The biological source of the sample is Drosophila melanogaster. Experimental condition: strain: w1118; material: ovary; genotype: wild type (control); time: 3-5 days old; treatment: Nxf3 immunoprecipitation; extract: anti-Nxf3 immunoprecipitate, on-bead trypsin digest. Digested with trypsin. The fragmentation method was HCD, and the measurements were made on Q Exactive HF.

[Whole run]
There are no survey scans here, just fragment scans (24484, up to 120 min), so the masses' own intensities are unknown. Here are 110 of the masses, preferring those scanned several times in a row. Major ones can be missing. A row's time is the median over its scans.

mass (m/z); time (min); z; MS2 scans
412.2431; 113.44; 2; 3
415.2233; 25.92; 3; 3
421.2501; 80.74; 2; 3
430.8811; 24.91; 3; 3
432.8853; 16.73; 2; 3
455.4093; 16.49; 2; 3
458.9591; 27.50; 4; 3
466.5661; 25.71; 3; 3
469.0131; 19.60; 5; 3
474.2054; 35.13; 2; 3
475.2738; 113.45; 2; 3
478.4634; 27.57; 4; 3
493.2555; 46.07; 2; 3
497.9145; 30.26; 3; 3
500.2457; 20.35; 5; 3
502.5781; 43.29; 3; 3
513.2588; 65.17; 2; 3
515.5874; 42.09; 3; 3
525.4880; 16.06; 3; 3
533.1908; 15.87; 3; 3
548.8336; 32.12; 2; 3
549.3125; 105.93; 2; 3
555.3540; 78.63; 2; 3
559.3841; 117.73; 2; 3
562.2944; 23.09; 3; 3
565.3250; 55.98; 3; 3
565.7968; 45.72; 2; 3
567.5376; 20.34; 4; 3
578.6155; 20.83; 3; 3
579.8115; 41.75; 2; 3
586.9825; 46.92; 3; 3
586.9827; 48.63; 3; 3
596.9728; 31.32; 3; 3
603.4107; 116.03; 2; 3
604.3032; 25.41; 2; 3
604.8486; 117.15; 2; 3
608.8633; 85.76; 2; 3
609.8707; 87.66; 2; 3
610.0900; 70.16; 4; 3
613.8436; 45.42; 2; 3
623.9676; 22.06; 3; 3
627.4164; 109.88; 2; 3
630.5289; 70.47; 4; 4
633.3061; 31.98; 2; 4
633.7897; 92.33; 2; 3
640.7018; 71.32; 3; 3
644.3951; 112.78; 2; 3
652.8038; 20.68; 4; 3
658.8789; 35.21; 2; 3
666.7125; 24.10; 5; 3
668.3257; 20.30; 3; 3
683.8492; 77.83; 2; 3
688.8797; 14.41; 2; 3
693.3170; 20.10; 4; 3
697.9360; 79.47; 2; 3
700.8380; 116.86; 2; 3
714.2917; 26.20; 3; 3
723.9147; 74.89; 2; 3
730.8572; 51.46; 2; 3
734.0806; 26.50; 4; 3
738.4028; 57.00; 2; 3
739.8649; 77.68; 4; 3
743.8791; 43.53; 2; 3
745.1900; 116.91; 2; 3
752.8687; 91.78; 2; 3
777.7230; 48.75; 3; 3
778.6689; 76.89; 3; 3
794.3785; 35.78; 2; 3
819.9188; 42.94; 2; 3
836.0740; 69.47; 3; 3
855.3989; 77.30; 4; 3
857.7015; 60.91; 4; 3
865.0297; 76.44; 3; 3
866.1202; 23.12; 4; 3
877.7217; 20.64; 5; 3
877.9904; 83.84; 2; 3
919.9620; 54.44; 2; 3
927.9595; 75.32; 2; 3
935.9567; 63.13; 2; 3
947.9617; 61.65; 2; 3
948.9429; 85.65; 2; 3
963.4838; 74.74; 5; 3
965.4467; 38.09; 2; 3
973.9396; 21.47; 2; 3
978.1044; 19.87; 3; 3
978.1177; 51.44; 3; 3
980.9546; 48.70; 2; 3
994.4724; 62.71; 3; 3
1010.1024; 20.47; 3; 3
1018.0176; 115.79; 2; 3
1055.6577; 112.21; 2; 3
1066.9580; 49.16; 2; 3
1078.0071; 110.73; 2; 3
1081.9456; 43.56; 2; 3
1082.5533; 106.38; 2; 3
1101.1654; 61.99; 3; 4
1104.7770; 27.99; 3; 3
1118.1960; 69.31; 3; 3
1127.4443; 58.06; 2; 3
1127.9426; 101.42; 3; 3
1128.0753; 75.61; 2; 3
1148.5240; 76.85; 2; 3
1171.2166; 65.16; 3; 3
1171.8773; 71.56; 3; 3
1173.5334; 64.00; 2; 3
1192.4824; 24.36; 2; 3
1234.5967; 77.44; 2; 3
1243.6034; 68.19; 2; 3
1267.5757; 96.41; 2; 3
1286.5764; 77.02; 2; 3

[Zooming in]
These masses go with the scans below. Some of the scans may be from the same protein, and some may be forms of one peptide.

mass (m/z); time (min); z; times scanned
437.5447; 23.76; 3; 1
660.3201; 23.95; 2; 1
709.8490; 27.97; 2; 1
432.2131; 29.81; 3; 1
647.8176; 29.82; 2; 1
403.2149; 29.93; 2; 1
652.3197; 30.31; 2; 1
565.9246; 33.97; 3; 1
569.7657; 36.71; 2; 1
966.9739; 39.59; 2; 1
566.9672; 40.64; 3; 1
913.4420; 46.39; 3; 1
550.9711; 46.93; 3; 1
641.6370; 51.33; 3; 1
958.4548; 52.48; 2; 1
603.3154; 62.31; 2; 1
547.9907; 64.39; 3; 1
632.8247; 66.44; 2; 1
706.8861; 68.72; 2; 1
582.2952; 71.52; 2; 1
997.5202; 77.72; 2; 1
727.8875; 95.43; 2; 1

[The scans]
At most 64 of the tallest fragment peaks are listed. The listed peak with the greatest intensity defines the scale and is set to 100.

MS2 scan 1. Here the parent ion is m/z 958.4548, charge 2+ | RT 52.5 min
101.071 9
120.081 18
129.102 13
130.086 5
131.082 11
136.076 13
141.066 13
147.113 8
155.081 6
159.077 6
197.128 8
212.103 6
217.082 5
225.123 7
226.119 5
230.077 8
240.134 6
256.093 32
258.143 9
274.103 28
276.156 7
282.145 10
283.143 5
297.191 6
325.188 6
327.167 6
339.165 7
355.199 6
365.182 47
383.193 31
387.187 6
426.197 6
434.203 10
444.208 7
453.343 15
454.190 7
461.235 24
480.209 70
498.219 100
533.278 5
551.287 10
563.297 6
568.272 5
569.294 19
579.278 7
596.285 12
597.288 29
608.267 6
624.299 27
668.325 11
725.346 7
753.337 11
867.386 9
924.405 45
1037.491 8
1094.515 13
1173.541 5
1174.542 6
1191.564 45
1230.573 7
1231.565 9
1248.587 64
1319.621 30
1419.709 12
Rank 1: [Gln->pyro-Glu]-QIGTDVAGPGLGNEYGQEK
Assignment confidence: 99%
Also possible: nothing close
Explained peaks: 498.219 (b5), 480.209 (b5-H2O), 1248.587 (y12), 365.182 (b4-H2O), 924.405 (y8), 1191.564 (y11), 256.093 (GTD-H2O internal), 383.193 (b4), 1319.621 (y13), 597.288 (b6), 274.103 (GTD internal), 624.299 (y5), 461.235 (y4), 569.294 (a6), 136.076 (immonium Y), 1094.515 (y10), 141.066 (GT-H2O internal), 129.102 (y1-H2O), 596.285 (y11^2), 753.337 (y6), 668.325 (b7), 131.082 (GT-CO internal), 282.145 (b3), 867.386 (y7), 258.143 (y2-H2O), 101.071 (immonium Q), 1231.565 (y12-NH3), 1037.491 (y9), 197.128 (a2), 147.113 (y1), 225.123 (b2), 276.156 (y2), 579.278 (b6-H2O), 725.346 (b8), 1230.573 (y12-H2O), 444.208 (y4-NH3), 159.077 (GT internal), 1174.542 (y11-NH3), 387.187 (y3-NH3), 355.199 (a4), 155.081 (GP internal), 212.103 (GPG internal), 325.188 (VAGP internal), 568.272 (PGLGNE internal), 130.086 (y1-NH3), 283.143 (AGPG internal), 226.119 (AGP internal), 217.082 (TD internal)

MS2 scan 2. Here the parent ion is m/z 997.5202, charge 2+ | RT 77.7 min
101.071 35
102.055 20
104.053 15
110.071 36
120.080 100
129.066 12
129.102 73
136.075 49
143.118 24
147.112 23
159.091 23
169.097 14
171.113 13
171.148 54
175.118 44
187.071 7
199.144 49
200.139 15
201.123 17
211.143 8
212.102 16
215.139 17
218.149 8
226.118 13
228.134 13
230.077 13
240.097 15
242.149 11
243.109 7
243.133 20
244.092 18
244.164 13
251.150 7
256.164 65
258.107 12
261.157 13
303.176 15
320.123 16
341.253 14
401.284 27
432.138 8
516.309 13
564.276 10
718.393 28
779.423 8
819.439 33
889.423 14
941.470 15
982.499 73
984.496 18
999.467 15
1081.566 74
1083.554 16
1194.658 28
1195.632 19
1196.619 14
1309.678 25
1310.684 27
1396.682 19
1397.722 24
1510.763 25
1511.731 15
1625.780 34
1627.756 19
Rank 1: VVGIDNSDIVYTAMDIIR
Assignment confidence: 99%
Also possible: nothing close
Explained peaks: 1081.566 (y9), 982.499 (y8), 256.164 (b3), 171.148 (a2), 136.075 (immonium Y), 199.144 (b2), 175.118 (y1), 1625.780 (y14), 819.439 (y7), 1194.658 (y10), 718.393 (y6), 1310.684 (y11+i), 401.284 (y3), 1510.763 (y13), 1309.678 (y11), 143.118 (GI-CO internal), 104.053 (immonium M), 171.113 (GI internal), 230.077 (DN internal), 516.309 (y4), 432.138 (DNSD internal)

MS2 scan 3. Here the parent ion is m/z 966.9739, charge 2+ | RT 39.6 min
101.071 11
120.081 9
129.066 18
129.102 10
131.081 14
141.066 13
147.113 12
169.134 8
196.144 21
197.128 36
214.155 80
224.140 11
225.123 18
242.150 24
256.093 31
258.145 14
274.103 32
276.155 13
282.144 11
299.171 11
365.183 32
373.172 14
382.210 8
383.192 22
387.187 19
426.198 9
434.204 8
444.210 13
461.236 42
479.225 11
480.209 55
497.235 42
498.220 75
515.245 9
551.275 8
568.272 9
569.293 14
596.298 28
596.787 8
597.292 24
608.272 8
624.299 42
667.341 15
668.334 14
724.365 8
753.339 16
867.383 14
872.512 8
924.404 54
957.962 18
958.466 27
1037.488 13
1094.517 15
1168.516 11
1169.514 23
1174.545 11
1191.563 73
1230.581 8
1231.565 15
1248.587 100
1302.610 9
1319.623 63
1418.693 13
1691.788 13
Relative to scan 1, the neutral mass is about 17.04 Da heavier. The peaks in common include scan 1's y6, y7, y8, y9, y10, y11, y12 and y13. Shifted by that mass: scan 1's b5 to 515.245.
Rank 1: QIGTDVAGPGLGNEYGQEK
Assignment confidence: 99%
Also possible: nothing close
Explained peaks: 1248.587 (y12), 214.155 (a2), 498.220 (b5-NH3), 1191.563 (y11), 1319.623 (y13), 924.404 (y8), 624.299 (y5), 497.235 (b5-H2O), 461.236 (y4), 274.103 (GTD internal), 256.093 (GTD-H2O internal), 596.298 (b6-H2O), 958.466 (prec-H2O^2+i), 597.292 (b6-NH3), 242.150 (b2), 383.192 (b4-NH3), 387.187 (y3-NH3), 129.066 (AG internal), 957.962 (prec-H2O^2), 225.123 (b2-NH3), 753.339 (y6), 667.341 (b7-H2O), 1231.565 (y12-NH3), 1094.517 (y10), 373.172 (GTDV internal), 867.383 (y7), 258.145 (y2-H2O), 276.155 (y2), 444.210 (y4-NH3), 1418.693 (y14), 1037.488 (y9), 1691.788 (y17), 147.113 (y1), 299.171 (b3), 224.140 (b2-H2O), 101.071 (a1), 282.144 (b3-NH3), 1174.545 (y11-NH3), 129.102 (y1-H2O), 515.245 (b5), 568.272 (PGLGNE internal), 1230.581 (y12-H2O), 382.210 (b4-H2O), 724.365 (b8-H2O)

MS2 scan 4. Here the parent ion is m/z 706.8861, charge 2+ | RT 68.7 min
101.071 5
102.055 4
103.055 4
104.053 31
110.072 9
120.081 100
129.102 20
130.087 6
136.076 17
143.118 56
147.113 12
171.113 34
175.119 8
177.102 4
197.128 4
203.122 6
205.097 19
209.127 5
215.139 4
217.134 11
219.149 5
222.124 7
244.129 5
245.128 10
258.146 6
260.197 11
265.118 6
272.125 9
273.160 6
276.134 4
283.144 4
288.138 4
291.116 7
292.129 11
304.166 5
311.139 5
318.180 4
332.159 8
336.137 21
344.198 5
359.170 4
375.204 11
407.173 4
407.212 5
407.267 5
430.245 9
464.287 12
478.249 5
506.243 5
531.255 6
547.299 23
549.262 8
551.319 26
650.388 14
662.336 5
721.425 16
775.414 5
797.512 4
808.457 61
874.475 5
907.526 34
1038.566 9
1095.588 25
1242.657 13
Rank 1: AVFGMVSAVSGFIK
Assignment confidence: 99%
Also possible: nothing close
Explained peaks: 120.081 (immonium F), 808.457 (y8), 143.118 (a2), 907.526 (y9), 171.113 (b2), 104.053 (immonium M), 551.319 (y5), 1095.588 (y11), 336.137 (FGM internal), 129.102 (y1-H2O), 205.097 (FG internal), 721.425 (y7), 650.388 (y6), 1242.657 (y12), 147.113 (y1), 464.287 (y4), 292.129 (SGF internal), 375.204 (b4), 260.197 (y2), 1038.566 (y10), 258.146 (VSA internal), 130.087 (y1-NH3), 506.243 (b5), 407.267 (y3), 244.129 (VSG internal), 304.166 (VFG internal), 478.249 (a5), 177.102 (FG-CO internal), 318.180 (b3), 288.138 (GMV internal)

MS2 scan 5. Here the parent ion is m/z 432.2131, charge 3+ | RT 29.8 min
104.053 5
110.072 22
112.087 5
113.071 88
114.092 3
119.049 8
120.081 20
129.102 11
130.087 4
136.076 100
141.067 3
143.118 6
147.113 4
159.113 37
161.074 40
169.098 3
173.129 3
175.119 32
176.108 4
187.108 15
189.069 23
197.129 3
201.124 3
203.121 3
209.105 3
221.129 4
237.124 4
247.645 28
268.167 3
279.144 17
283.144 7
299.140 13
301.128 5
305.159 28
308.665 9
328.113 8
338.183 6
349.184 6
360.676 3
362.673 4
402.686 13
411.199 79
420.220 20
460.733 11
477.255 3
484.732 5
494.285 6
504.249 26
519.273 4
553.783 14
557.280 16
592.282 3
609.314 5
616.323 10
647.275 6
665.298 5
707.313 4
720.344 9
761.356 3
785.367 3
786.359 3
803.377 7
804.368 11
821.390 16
Rank 1: GMVSVPDDYRR
Assignment confidence: 99%
Also possible: nothing close
Explained peaks: 136.076 (immonium Y), 411.199 (y6^2), 161.074 (a2), 159.113 (VS-CO internal), 175.119 (y1), 247.645 (y3^2), 305.159 (y4^2), 504.249 (y8^2), 189.069 (b2), 821.390 (y6), 187.108 (VS internal), 553.783 (y9^2), 402.686 (y6-NH3^2), 460.733 (y7^2), 804.368 (y6-NH3), 328.113 (PDD internal), 803.377 (y6-H2O), 494.285 (y3), 647.275 (PDDYR internal), 112.087 (immonium R-NH3), 104.053 (immonium M), 609.314 (y4), 362.673 (y5^2), 707.313 (y5-NH3), 477.255 (y3-NH3), 592.282 (y4-NH3), 169.098 (VS-H2O internal), 197.129 (VP internal)

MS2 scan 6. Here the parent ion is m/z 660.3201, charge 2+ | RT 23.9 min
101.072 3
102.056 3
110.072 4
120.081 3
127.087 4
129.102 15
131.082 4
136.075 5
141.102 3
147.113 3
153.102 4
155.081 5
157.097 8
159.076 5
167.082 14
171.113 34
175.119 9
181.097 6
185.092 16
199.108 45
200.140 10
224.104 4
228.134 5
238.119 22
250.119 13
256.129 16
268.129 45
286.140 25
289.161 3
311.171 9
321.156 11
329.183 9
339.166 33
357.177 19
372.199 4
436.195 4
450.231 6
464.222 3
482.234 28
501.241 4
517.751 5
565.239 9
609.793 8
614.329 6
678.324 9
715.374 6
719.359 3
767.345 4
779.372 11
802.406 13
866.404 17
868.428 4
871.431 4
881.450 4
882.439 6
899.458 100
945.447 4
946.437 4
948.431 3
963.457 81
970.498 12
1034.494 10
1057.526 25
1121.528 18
Rank 1: TPSAPSTLEM[Oxidation]NR
Assignment confidence: 99%
Also possible: nothing close
Explained peaks: 899.458 (y8-CH4SO), 963.457 (y8), 268.129 (b3-H2O), 199.108 (b2), 171.113 (a2), 339.166 (b4-H2O), 482.234 (y8^2), 1057.526 (y10-CH4SO), 286.140 (b3), 238.119 (PSA-H2O internal), 357.177 (b4), 1121.528 (y10), 866.404 (y7), 256.129 (PSA internal), 185.092 (PS internal), 167.082 (PS-H2O internal), 802.406 (y7-CH4SO), 970.498 (y9-CH4SO), 779.372 (y6), 1034.494 (y9), 678.324 (y5), 565.239 (y4), 329.183 (a4), 175.119 (y1), 157.097 (PS-CO internal), 609.793 (y11^2), 450.231 (y8-CH4SO^2), 715.374 (y6-CH4SO), 614.329 (y5-CH4SO), 181.097 (b2-H2O), 159.076 (SA internal), 517.751 (y9^2), 372.199 (y3-CH4SO), 501.241 (y4-CH4SO), 131.082 (SA-CO internal), 945.447 (y8-H2O), 436.195 (y3), 946.437 (y8-NH3), 289.161 (y2), 102.056 (immonium E)

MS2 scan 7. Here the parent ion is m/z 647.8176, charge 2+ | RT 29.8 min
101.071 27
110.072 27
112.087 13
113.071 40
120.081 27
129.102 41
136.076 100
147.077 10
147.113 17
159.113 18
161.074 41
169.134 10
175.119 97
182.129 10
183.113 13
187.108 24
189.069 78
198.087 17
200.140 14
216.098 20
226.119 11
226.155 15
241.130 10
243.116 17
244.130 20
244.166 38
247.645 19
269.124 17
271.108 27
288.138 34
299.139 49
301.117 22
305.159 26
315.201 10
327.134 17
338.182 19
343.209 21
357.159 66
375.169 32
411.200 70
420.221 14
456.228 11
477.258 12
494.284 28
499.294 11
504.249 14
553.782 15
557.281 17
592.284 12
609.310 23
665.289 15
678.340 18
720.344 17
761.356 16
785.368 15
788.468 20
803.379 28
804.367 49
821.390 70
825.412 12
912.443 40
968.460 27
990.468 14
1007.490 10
Same neutral mass as scan 5, in a different charge state and at about the same time. Recurring here: scan 5's b2, y1, y3, y4, y6, y6^2, y8^2 and y9^2.
Rank 1: GMVSVPDDYRR
Assignment confidence: 98%
Also possible: nothing close
Explained peaks: 136.076 (immonium Y), 175.119 (y1), 189.069 (b2), 411.200 (y6^2), 821.390 (y6), 357.159 (b4-H2O), 804.367 (y6-NH3), 161.074 (a2), 288.138 (b3), 375.169 (b4), 803.379 (y6-H2O), 494.284 (y3), 187.108 (VS internal), 609.310 (y4), 159.113 (VS-CO internal), 553.782 (y9^2), 504.249 (y8^2), 990.468 (y8-NH3), 112.087 (immonium R-NH3), 592.284 (y4-NH3), 477.258 (y3-NH3), 456.228 (b5-H2O), 1007.490 (y8)

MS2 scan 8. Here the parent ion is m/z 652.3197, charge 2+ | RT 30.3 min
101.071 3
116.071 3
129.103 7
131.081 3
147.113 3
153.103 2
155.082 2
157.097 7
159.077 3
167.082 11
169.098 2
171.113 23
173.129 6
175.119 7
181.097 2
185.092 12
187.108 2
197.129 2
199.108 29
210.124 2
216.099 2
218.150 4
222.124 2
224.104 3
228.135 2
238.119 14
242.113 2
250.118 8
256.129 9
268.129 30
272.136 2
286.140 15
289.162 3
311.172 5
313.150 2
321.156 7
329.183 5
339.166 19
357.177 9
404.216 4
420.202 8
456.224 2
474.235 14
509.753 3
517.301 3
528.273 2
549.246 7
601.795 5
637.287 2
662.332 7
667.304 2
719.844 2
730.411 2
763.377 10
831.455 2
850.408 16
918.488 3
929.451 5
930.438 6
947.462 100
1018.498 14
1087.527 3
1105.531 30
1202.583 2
Compared with scan 6, the neutral mass is about 16.00 Da lighter. Recurring here: that scan's b2, b3, b4, y1 and y2. Shifted by that mass: that scan's y3 to 420.202, y4 to 549.246, y5 to 662.332, y6 to 763.377, y7 to 850.408.
Rank 1: TPSAPSTLEMNR
Assignment confidence: 99%
Also possible: nothing close
Explained peaks: 947.462 (y8), 268.129 (b3-H2O), 1105.531 (y10), 199.108 (b2), 171.113 (a2), 339.166 (b4-H2O), 850.408 (y7), 286.140 (b3), 238.119 (PSA-H2O internal), 474.235 (y8^2), 1018.498 (y9), 185.092 (PS internal), 167.082 (PS-H2O internal), 763.377 (y6), 357.177 (b4), 256.129 (PSA internal), 420.202 (y3), 662.332 (y5), 175.119 (y1), 549.246 (y4), 157.097 (PS-CO internal), 930.438 (y8-NH3), 329.183 (a4), 601.795 (y11^2), 929.451 (y8-H2O), 131.081 (SA-CO internal), 509.753 (y9^2), 289.162 (y2), 159.077 (SA internal), 1087.527 (y10-H2O), 181.097 (b2-H2O), 272.136 (y2-NH3), 169.098 (AP internal), 1202.583 (y11)

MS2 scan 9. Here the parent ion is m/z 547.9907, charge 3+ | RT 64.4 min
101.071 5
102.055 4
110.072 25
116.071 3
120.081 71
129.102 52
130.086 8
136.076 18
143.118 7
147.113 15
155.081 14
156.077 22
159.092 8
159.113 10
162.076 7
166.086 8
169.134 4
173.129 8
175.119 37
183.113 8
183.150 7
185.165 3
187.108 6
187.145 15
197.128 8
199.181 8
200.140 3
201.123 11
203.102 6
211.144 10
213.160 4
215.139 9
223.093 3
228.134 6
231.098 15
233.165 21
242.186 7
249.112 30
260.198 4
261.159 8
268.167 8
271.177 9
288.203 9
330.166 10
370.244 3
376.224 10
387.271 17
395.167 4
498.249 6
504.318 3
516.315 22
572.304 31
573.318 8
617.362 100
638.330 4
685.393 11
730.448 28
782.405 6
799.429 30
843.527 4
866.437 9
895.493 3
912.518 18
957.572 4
Rank 1: KLTNDINLITEVLR
Assignment confidence: 99%
Also possible: nothing close
Explained peaks: 617.362 (y5), 175.119 (y1), 572.304 (b5), 799.429 (b7), 730.448 (y6), 516.315 (y4), 912.518 (b8), 387.271 (y3), 685.393 (b6), 330.166 (TEV internal), 271.177 (y2-NH3), 288.203 (y2), 242.186 (b2), 782.405 (b7-NH3), 957.572 (y8), 102.055 (immonium E), 843.527 (y7), 370.244 (y3-NH3), 895.493 (b8-NH3)

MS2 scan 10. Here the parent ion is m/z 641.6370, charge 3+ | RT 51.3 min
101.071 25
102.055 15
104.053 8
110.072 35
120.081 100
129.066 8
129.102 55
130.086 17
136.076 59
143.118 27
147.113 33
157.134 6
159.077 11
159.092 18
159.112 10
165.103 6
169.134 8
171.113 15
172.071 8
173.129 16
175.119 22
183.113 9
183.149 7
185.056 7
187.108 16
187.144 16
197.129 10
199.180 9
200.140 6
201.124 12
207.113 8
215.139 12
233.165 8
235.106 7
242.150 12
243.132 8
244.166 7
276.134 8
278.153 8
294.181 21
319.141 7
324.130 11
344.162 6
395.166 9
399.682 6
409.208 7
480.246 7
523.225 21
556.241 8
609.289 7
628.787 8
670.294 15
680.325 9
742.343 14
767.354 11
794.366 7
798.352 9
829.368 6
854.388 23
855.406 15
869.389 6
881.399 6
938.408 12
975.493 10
Rank 1: DAHAQFQASLSSAEADFK
Assignment confidence: 99%
Also possible: nothing close
Explained peaks: 120.081 (immonium F), 129.102 (y1-H2O), 110.072 (immonium H), 147.113 (y1), 101.071 (immonium Q), 854.388 (y8), 523.225 (b5), 294.181 (y2), 130.086 (y1-NH3), 670.294 (b6), 102.055 (immonium E), 938.408 (b9-H2O), 767.354 (y7), 159.077 (a2), 324.130 (b3), 798.352 (b7), 680.325 (y6), 395.166 (b4), 609.289 (y5), 480.246 (y4), 409.208 (y3), 869.389 (b8), 399.682 (b7^2)

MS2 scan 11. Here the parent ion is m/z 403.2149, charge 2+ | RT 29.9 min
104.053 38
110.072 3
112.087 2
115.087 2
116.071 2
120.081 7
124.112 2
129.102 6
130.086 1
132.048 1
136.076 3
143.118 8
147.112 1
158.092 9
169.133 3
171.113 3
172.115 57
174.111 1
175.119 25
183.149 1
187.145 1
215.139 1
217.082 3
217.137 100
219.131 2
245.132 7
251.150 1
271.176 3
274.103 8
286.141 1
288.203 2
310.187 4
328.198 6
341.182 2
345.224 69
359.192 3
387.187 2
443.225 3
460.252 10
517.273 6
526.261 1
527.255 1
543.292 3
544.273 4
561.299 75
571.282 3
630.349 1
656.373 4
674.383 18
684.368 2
Rank 1: MITDGLR
Assignment confidence: 99%
Also possible: nothing close
Explained peaks: 217.137 (a2), 561.299 (y5), 345.224 (y3), 104.053 (immonium M), 175.119 (y1), 674.383 (y6), 460.252 (y4), 158.092 (y1-NH3), 143.118 (GL-CO internal), 274.103 (TDG internal), 245.132 (b2), 328.198 (y3-NH3), 544.273 (y5-NH3), 656.373 (y6-H2O), 443.225 (y4-NH3), 271.176 (y2-NH3), 171.113 (GL internal), 543.292 (y5-H2O), 217.082 (TD internal), 387.187 (ITDG internal), 112.087 (immonium R-NH3), 288.203 (y2), 215.139 (IT internal), 286.141 (DGL internal), 187.145 (IT-CO internal)

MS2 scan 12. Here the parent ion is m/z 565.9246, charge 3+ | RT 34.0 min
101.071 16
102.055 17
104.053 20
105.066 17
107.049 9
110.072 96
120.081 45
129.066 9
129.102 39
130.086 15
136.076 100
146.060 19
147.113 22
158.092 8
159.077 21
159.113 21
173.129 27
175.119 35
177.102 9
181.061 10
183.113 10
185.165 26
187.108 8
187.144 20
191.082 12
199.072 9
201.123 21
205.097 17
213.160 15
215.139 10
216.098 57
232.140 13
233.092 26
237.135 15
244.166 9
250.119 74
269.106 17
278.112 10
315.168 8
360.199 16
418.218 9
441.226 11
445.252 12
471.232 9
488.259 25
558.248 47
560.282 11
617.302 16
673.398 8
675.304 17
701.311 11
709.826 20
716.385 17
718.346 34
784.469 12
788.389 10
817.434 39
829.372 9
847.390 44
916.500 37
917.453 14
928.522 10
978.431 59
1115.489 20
Rank 1: NYGFVHMETEQQGR
Assignment confidence: 99%
Also possible: nothing close
Explained peaks: 136.076 (immonium Y), 110.072 (immonium H), 250.119 (a2), 558.248 (y9^2), 120.081 (immonium F), 847.390 (y7), 175.119 (y1), 718.346 (y6), 488.259 (y4), 1115.489 (y9), 104.053 (immonium M), 709.826 (y12^2), 205.097 (GF internal), 102.055 (immonium E), 269.106 (HM internal), 360.199 (y3), 617.302 (y5), 101.071 (immonium Q), 237.135 (VH internal), 232.140 (y2), 441.226 (GFVH internal), 701.311 (b6-NH3), 278.112 (b2), 177.102 (GF-CO internal), 471.232 (y4-NH3), 829.372 (y7-H2O), 158.092 (y1-NH3)

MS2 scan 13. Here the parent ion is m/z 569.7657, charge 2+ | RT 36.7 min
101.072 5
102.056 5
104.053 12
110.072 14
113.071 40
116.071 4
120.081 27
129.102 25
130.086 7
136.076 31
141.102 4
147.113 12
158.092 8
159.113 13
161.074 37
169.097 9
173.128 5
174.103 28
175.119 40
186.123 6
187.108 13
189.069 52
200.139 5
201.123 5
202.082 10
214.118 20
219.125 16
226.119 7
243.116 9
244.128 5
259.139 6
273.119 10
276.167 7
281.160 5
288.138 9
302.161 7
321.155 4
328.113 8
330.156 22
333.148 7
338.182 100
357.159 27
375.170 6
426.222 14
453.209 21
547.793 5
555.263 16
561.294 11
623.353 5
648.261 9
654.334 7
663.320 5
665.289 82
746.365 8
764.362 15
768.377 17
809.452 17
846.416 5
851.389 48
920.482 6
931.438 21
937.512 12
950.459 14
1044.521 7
Relative to scan 5, the neutral mass is about 156.10 Da lighter. Recurring here: scan 5's b2 and y1. Shifted by that mass, divided by the ion's charge: that scan's y3 to 338.182 (y2 here), y4 to 453.209 (y3 here), y6 to 665.289 (y5 here), y6^2 to 333.148 (y5^2 here).
Rank 1: GMVSVPDDYR
Assignment confidence: 99%
Also possible: nothing close
Explained peaks: 338.182 (y2), 665.289 (y5), 189.069 (b2), 851.389 (y7), 175.119 (y1), 161.074 (a2), 136.076 (immonium Y), 357.159 (b4-H2O), 453.209 (y3), 764.362 (y6), 950.459 (y8), 187.108 (VS internal), 159.113 (VS-CO internal), 104.053 (immonium M), 648.261 (y5-NH3), 169.097 (VS-H2O internal), 288.138 (b3), 158.092 (y1-NH3), 328.113 (PDD internal), 333.148 (y5^2), 375.170 (b4), 321.155 (y2-NH3)

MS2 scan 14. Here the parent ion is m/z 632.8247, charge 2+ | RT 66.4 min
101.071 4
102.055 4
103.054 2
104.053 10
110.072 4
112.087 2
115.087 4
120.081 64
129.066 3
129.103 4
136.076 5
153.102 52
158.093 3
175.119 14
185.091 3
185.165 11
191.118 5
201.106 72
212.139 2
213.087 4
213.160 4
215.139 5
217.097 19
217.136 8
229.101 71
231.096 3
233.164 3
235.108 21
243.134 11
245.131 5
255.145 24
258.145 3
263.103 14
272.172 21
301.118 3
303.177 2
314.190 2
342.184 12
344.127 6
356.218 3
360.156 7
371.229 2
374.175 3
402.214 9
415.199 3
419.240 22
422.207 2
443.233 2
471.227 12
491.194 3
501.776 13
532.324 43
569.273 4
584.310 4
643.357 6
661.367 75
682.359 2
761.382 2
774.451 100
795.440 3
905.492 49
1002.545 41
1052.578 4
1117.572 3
Rank 1: FDPMIEIFPR
Assignment confidence: 99%
Also possible: nothing close
Explained peaks: 774.451 (y6), 661.367 (y5), 201.106 (PM-CO internal), 229.101 (PM internal), 120.081 (immonium F), 905.492 (y7), 532.324 (y4), 1002.545 (y8), 255.145 (y2-NH3), 419.240 (y3), 235.108 (a2), 272.172 (y2), 175.119 (y1), 263.103 (b2), 501.776 (y8^2), 471.227 (PMIE internal), 342.184 (PMI internal), 243.134 (IE internal), 104.053 (immonium M), 402.214 (y3-NH3), 217.136 (MI-CO internal), 360.156 (b3), 344.127 (DPM internal), 643.357 (y5-H2O), 215.139 (IE-CO internal), 245.131 (MI internal), 213.087 (DP internal), 102.055 (immonium E), 584.310 (PMIEI internal), 356.218 (IEI internal), 158.093 (y1-NH3), 374.175 (MIE internal), 185.091 (DP-CO internal), 491.194 (b4), 1117.572 (y9), 112.087 (immonium R-NH3)
Likely co-fragmented peptide: IVSAVLLFGSMK/2 at m/z 632.87, with 213.160 (b2), 371.229 (b4), 422.207 (y4), 569.273 (y5), 682.359 (y6), 795.440 (y7), 1052.578 (y10)

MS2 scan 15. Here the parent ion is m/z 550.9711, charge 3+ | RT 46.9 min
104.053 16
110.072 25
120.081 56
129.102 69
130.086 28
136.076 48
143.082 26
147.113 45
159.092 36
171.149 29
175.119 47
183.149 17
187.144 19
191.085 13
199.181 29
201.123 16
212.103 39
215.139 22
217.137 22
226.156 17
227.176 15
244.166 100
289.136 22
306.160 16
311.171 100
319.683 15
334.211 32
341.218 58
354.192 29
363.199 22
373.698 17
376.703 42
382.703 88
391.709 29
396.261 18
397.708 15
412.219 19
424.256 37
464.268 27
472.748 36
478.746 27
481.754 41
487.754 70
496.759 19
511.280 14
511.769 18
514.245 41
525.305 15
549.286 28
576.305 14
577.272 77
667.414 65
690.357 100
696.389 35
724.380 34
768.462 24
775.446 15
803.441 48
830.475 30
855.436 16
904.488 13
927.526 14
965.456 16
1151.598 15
Rank 1: REPMPLPPTLSGSLR
Assignment confidence: 90%
Also possible: nothing close
Explained peaks: 175.119 (y1), 514.245 (b4), 696.389 (a6), 724.380 (b6), 830.475 (y8), 464.268 (y9^2), 104.053 (immonium M), 927.526 (y9)

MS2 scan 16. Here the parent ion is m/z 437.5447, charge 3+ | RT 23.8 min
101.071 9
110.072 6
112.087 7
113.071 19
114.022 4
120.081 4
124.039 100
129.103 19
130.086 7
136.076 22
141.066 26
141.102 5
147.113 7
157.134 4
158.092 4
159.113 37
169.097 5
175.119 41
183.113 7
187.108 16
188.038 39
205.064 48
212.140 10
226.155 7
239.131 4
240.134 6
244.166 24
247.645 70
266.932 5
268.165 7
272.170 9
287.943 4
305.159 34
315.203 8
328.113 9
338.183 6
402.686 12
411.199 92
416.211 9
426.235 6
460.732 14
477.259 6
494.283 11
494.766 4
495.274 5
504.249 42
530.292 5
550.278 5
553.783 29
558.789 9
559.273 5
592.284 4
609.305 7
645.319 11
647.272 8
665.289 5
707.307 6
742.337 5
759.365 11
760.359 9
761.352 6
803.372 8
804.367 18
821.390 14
Against scan 7, the neutral mass is about 15.99 Da heavier. Shared peaks include scan 7's y1, y3, y4, y6, y6^2, y8^2 and y9^2. Shifted by that mass: that scan's b2 to 205.064.
Rank 1: GM[Oxidation]VSVPDDYRR
Assignment confidence: 99%
Also possible: nothing close
Explained peaks: 411.199 (y6^2), 247.645 (y3^2), 205.064 (b2), 504.249 (y8^2), 175.119 (y1), 159.113 (VS-CO internal), 305.159 (y4^2), 553.783 (y9^2), 141.066 (b2-CH4SO), 136.076 (immonium Y), 804.367 (y6-NH3), 187.108 (VS internal), 821.390 (y6), 460.732 (y7^2), 402.686 (y6-NH3^2), 494.283 (y3), 328.113 (PDD internal), 416.211 (prec-CH4SO^3), 803.372 (y6-H2O), 112.087 (immonium R-NH3), 609.305 (y4), 477.259 (y3-NH3), 707.307 (y5-NH3), 240.134 (b3-CH4SO), 426.235 (b5-CH4SO), 169.097 (VS-H2O internal), 158.092 (y1-NH3), 592.284 (y4-NH3), 239.131 (y3-NH3^2)

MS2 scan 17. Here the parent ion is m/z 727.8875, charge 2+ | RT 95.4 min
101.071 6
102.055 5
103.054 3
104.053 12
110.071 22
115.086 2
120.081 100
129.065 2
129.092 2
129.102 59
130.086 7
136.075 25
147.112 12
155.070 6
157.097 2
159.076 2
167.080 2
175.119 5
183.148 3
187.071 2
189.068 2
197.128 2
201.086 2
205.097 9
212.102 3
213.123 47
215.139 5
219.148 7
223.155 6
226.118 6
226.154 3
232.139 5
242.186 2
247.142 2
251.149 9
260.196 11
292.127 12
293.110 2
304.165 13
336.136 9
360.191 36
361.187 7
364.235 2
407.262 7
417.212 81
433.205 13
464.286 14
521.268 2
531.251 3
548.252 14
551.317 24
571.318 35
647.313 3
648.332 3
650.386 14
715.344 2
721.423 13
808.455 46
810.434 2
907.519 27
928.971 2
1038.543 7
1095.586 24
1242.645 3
Against scan 4, the neutral mass is about 42.00 Da heavier. Shared peaks include scan 4's y4, y5, y6, y7, y8, y9, y11 and y12. Shifted by that mass: that scan's b2 to 213.123, b3 to 360.191, b4 to 417.212, b5 to 548.252.
Rank 1: [Acetyl]-AVFGMVSAVSGFIK
Assignment confidence: 99%
Also possible: nothing close
Explained peaks: 120.081 (immonium F), 417.212 (b4), 129.102 (y1-H2O), 213.123 (b2), 808.455 (y8), 360.191 (b3), 907.519 (y9), 1095.586 (y11), 551.317 (y5), 464.286 (y4), 650.386 (y6), 548.252 (b5), 721.423 (y7), 304.165 (VFG internal), 104.053 (immonium M), 147.112 (y1), 292.127 (SGF internal), 260.196 (y2), 205.097 (FG internal), 336.136 (FGM internal), 130.086 (y1-NH3), 407.262 (y3), 219.148 (VF-CO internal), 1242.645 (y12), 242.186 (y2-H2O), 247.142 (VF internal), 159.076 (SA internal), 189.068 (GM internal)

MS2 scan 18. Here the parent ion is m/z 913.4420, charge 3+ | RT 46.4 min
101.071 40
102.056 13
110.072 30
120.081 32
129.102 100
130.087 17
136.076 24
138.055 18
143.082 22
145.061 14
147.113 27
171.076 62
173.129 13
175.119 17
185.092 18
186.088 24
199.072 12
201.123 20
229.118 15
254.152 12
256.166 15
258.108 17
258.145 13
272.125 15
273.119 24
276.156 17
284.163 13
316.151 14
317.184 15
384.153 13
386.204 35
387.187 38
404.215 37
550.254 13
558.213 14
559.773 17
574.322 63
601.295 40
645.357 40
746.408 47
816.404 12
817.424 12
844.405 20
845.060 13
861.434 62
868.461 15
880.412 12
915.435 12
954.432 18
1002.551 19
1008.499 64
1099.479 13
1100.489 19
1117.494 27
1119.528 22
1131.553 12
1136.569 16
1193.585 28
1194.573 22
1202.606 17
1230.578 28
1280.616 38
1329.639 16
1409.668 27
Rank 1: IKDMNNQADSLVESGQFDTAGIQEK
Assignment confidence: 99%
Also possible: nothing close
Explained peaks: 129.102 (y1-H2O), 1008.499 (y9), 574.322 (y5), 861.434 (y8), 746.408 (y7), 101.071 (immonium Q), 645.357 (y6), 1280.616 (y12), 387.187 (y3-NH3), 404.215 (y3), 386.204 (y3-H2O), 120.081 (immonium F), 1230.578 (b11), 1193.585 (y11), 1117.494 (b10), 147.113 (y1), 1409.668 (y13), 186.088 (GQ internal), 273.119 (SGQ internal), 1119.528 (y10-NH3), 201.123 (SL internal), 844.405 (b7), 1100.489 (b10-NH3), 130.087 (y1-NH3), 258.108 (QE internal), 276.156 (y2), 559.773 (y10-H2O^2), 1329.639 (b12), 1136.569 (y10), 229.118 (VE internal), 316.151 (DSL internal), 145.061 (SG internal), 102.056 (immonium E), 258.145 (y2-H2O), 1099.479 (b10-H2O), 550.254 (b10-H2O^2), 173.129 (SL-CO internal), 915.435 (b8), 816.404 (a7)

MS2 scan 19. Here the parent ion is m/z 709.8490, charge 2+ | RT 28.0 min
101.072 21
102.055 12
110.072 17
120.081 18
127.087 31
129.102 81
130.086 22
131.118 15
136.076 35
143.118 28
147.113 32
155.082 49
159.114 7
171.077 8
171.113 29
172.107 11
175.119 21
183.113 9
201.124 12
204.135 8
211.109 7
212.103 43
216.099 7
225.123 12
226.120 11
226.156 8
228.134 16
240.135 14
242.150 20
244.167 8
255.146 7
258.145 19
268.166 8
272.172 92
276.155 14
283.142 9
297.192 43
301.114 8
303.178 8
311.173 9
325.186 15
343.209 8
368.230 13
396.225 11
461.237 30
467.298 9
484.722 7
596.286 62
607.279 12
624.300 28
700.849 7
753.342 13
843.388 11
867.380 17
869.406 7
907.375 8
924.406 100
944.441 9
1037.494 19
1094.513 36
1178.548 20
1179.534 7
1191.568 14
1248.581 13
Relative to scan 3, the neutral mass is about 514.25 Da lighter. Shared peaks include that scan's y5, y6, y7, y8, y9, y10, y11 and y12.
Rank 1: VAGPGLGNEYGQEK
Assignment confidence: 99%
Also possible: nothing close
Explained peaks: 924.406 (y8), 129.102 (y1-H2O), 596.286 (y11^2), 155.082 (GP internal), 297.192 (a4), 212.103 (GPG internal), 1094.513 (y10), 136.076 (immonium Y), 147.113 (y1), 127.087 (GP-CO internal), 461.237 (y4), 171.113 (b2), 143.118 (a2), 624.300 (y5), 130.086 (y1-NH3), 101.072 (immonium Q), 1037.494 (y9), 258.145 (y2-H2O), 867.380 (y7), 228.134 (b3), 325.186 (b4), 1191.568 (y11), 276.155 (y2), 753.342 (y6), 1248.581 (y12), 607.279 (y5-NH3), 102.055 (immonium E), 226.120 (AGP internal), 283.142 (AGPG internal), 268.166 (PGL internal), 301.114 (GNE internal), 907.375 (y8-NH3), 700.849 (prec-H2O^2)

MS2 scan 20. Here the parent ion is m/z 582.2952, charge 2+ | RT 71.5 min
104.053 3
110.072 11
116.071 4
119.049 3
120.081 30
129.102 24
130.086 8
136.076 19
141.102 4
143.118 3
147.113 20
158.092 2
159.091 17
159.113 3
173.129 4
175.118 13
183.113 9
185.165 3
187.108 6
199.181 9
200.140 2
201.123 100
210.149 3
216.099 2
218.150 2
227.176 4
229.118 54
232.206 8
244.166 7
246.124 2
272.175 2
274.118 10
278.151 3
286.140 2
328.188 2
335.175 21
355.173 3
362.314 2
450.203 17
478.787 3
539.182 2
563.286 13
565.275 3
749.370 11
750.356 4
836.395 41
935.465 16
Rank 1: DLVSWIN[Deamidated]GMK
Assignment confidence: 99%
Also possible: nothing close
Explained peaks: 201.123 (a2), 229.118 (b2), 836.395 (y7), 129.102 (y1-H2O), 335.175 (y3), 147.113 (y1), 450.203 (y4), 159.091 (immonium W), 935.465 (y8), 563.286 (y5), 749.370 (y6), 274.118 (SW internal), 130.086 (y1-NH3), 187.108 (VS internal), 159.113 (VS-CO internal), 104.053 (immonium M), 278.151 (y2), 286.140 (IN[Deamidated]G internal), 246.124 (SW-CO internal), 328.188 (b3)

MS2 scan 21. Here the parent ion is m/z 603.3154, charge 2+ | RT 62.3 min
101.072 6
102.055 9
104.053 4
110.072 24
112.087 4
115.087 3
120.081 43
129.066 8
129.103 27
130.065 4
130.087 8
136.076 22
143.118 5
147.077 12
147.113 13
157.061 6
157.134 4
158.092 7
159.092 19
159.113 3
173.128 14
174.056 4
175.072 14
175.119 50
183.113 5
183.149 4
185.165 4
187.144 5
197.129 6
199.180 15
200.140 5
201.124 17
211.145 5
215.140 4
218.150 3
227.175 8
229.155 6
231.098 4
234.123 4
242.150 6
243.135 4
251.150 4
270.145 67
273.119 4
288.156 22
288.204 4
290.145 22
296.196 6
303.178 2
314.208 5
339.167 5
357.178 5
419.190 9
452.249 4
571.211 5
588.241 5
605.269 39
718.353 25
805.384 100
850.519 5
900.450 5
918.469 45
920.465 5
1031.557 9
Rank 1: SSLLSLWEDR
Assignment confidence: 99%
Also possible: nothing close
Explained peaks: 805.384 (y6), 270.145 (b3-H2O), 175.119 (y1), 918.469 (y7), 605.269 (y4), 718.353 (y5), 290.145 (y2), 288.156 (b3), 159.092 (immonium W), 201.124 (SL internal), 199.180 (LL-CO internal), 175.072 (b2), 173.128 (SL-CO internal), 147.077 (a2), 1031.557 (y8), 102.055 (immonium E), 419.190 (y3), 227.175 (LL internal), 158.092 (y1-NH3), 157.061 (b2-H2O), 296.196 (SLL-H2O internal), 314.208 (SLL internal), 588.241 (y4-NH3), 183.113 (SL-H2O internal), 900.450 (y7-H2O), 273.119 (y2-NH3), 112.087 (immonium R-NH3)

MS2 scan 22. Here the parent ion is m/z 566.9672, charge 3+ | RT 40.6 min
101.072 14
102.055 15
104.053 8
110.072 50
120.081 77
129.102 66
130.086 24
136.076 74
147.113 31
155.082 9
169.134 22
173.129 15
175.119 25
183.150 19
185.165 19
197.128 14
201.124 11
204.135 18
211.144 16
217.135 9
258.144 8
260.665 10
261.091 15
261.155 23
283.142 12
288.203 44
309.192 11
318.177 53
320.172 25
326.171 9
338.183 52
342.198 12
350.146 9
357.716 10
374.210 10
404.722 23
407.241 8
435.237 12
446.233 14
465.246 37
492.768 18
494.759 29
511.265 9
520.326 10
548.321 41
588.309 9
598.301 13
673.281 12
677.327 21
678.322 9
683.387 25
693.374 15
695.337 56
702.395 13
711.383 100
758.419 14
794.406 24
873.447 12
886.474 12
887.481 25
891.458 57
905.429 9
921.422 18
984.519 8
Rank 1: ISHPIYPPVETFGGGK
Assignment confidence: 99%
Also possible: nothing close
Explained peaks: 711.383 (b6), 120.081 (immonium F), 136.076 (immonium Y), 129.102 (y1-H2O), 891.458 (y9), 695.337 (y7), 318.177 (y4), 338.183 (b3), 110.072 (immonium H), 548.321 (b5), 465.246 (y5), 147.113 (y1), 494.759 (y10^2), 887.481 (b8-H2O), 320.172 (b3-H2O), 683.387 (a6), 130.086 (y1-NH3), 794.406 (y8), 404.722 (b7^2), 261.155 (y3), 169.134 (PV-CO internal), 677.327 (y7-H2O), 183.150 (PI-CO internal), 204.135 (y2), 211.144 (PI internal), 102.055 (immonium E), 693.374 (b6-H2O), 173.129 (a2), 197.128 (PV internal), 446.233 (y9^2), 873.447 (y9-H2O), 435.237 (b4), 201.124 (b2), 374.210 (PIY internal), 520.326 (a5), 511.265 (HPIY internal), 326.171 (PVE internal), 407.241 (a4)

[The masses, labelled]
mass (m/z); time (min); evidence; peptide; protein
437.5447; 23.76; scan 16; GM[Oxidation]VSVPDDYRR; Inx3
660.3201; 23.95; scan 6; TPSAPSTLEM[Oxidation]NR; Inx3
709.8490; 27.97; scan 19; VAGPGLGNEYGQEK; Inx3
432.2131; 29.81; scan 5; GMVSVPDDYRR; Inx3
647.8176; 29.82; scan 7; GMVSVPDDYRR; Inx3
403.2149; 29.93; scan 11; MITDGLR; Inx3
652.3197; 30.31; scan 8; TPSAPSTLEMNR; Inx3
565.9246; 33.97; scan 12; NYGFVHMETEQQGR; lark
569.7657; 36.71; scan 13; GMVSVPDDYR; Inx3
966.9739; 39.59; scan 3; QIGTDVAGPGLGNEYGQEK; Inx3
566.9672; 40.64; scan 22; ISHPIYPPVETFGGGK; Inx3
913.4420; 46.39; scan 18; IKDMNNQADSLVESGQFDTAGIQEK; alpha-Spec
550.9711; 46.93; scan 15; REPMPLPPTLSGSLR; lark
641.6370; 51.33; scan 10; DAHAQFQASLSSAEADFK; alpha-Spec
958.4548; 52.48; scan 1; [Gln->pyro-Glu]-QIGTDVAGPGLGNEYGQEK; Inx3
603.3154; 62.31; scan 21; SSLLSLWEDR; alpha-Spec
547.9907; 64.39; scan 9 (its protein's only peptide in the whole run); KLTNDINLITEVLR; Larp4B (rests on one peptide)
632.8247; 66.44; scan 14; FDPMIEIFPR; Inx3
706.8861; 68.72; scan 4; AVFGMVSAVSGFIK; Inx3
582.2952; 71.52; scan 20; DLVSWIN[Deamidated]GMK; alpha-Spec
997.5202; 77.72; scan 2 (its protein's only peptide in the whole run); VVGIDNSDIVYTAMDIIR; Art3 (rests on one peptide)
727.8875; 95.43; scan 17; [Acetyl]-AVFGMVSAVSGFIK; Inx3

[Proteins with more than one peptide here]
- Scans 1, 3, 4, 5, 6, 7, 8, 11, 13, 14, 16, 17, 19 and 22: 9 peptides of Innexin inx3 (Inx3, Q9VAS7). These scans cover residues 2-15, 90-108, 145-162, 231-240 and 364-391 of its 395 residues.
- Scans 10, 18, 20 and 21: 4 peptides of Spectrin alpha chain (alpha-Spec, P13395). These scans cover residues 375-384, 453-462, 1662-1686 and 2079-2096 of its 2415 residues.
- Scans 12 and 15: 2 peptides of RNA-binding protein lark (lark, Q94901). These scans cover residues 41-54 and 270-284 of its 352 residues.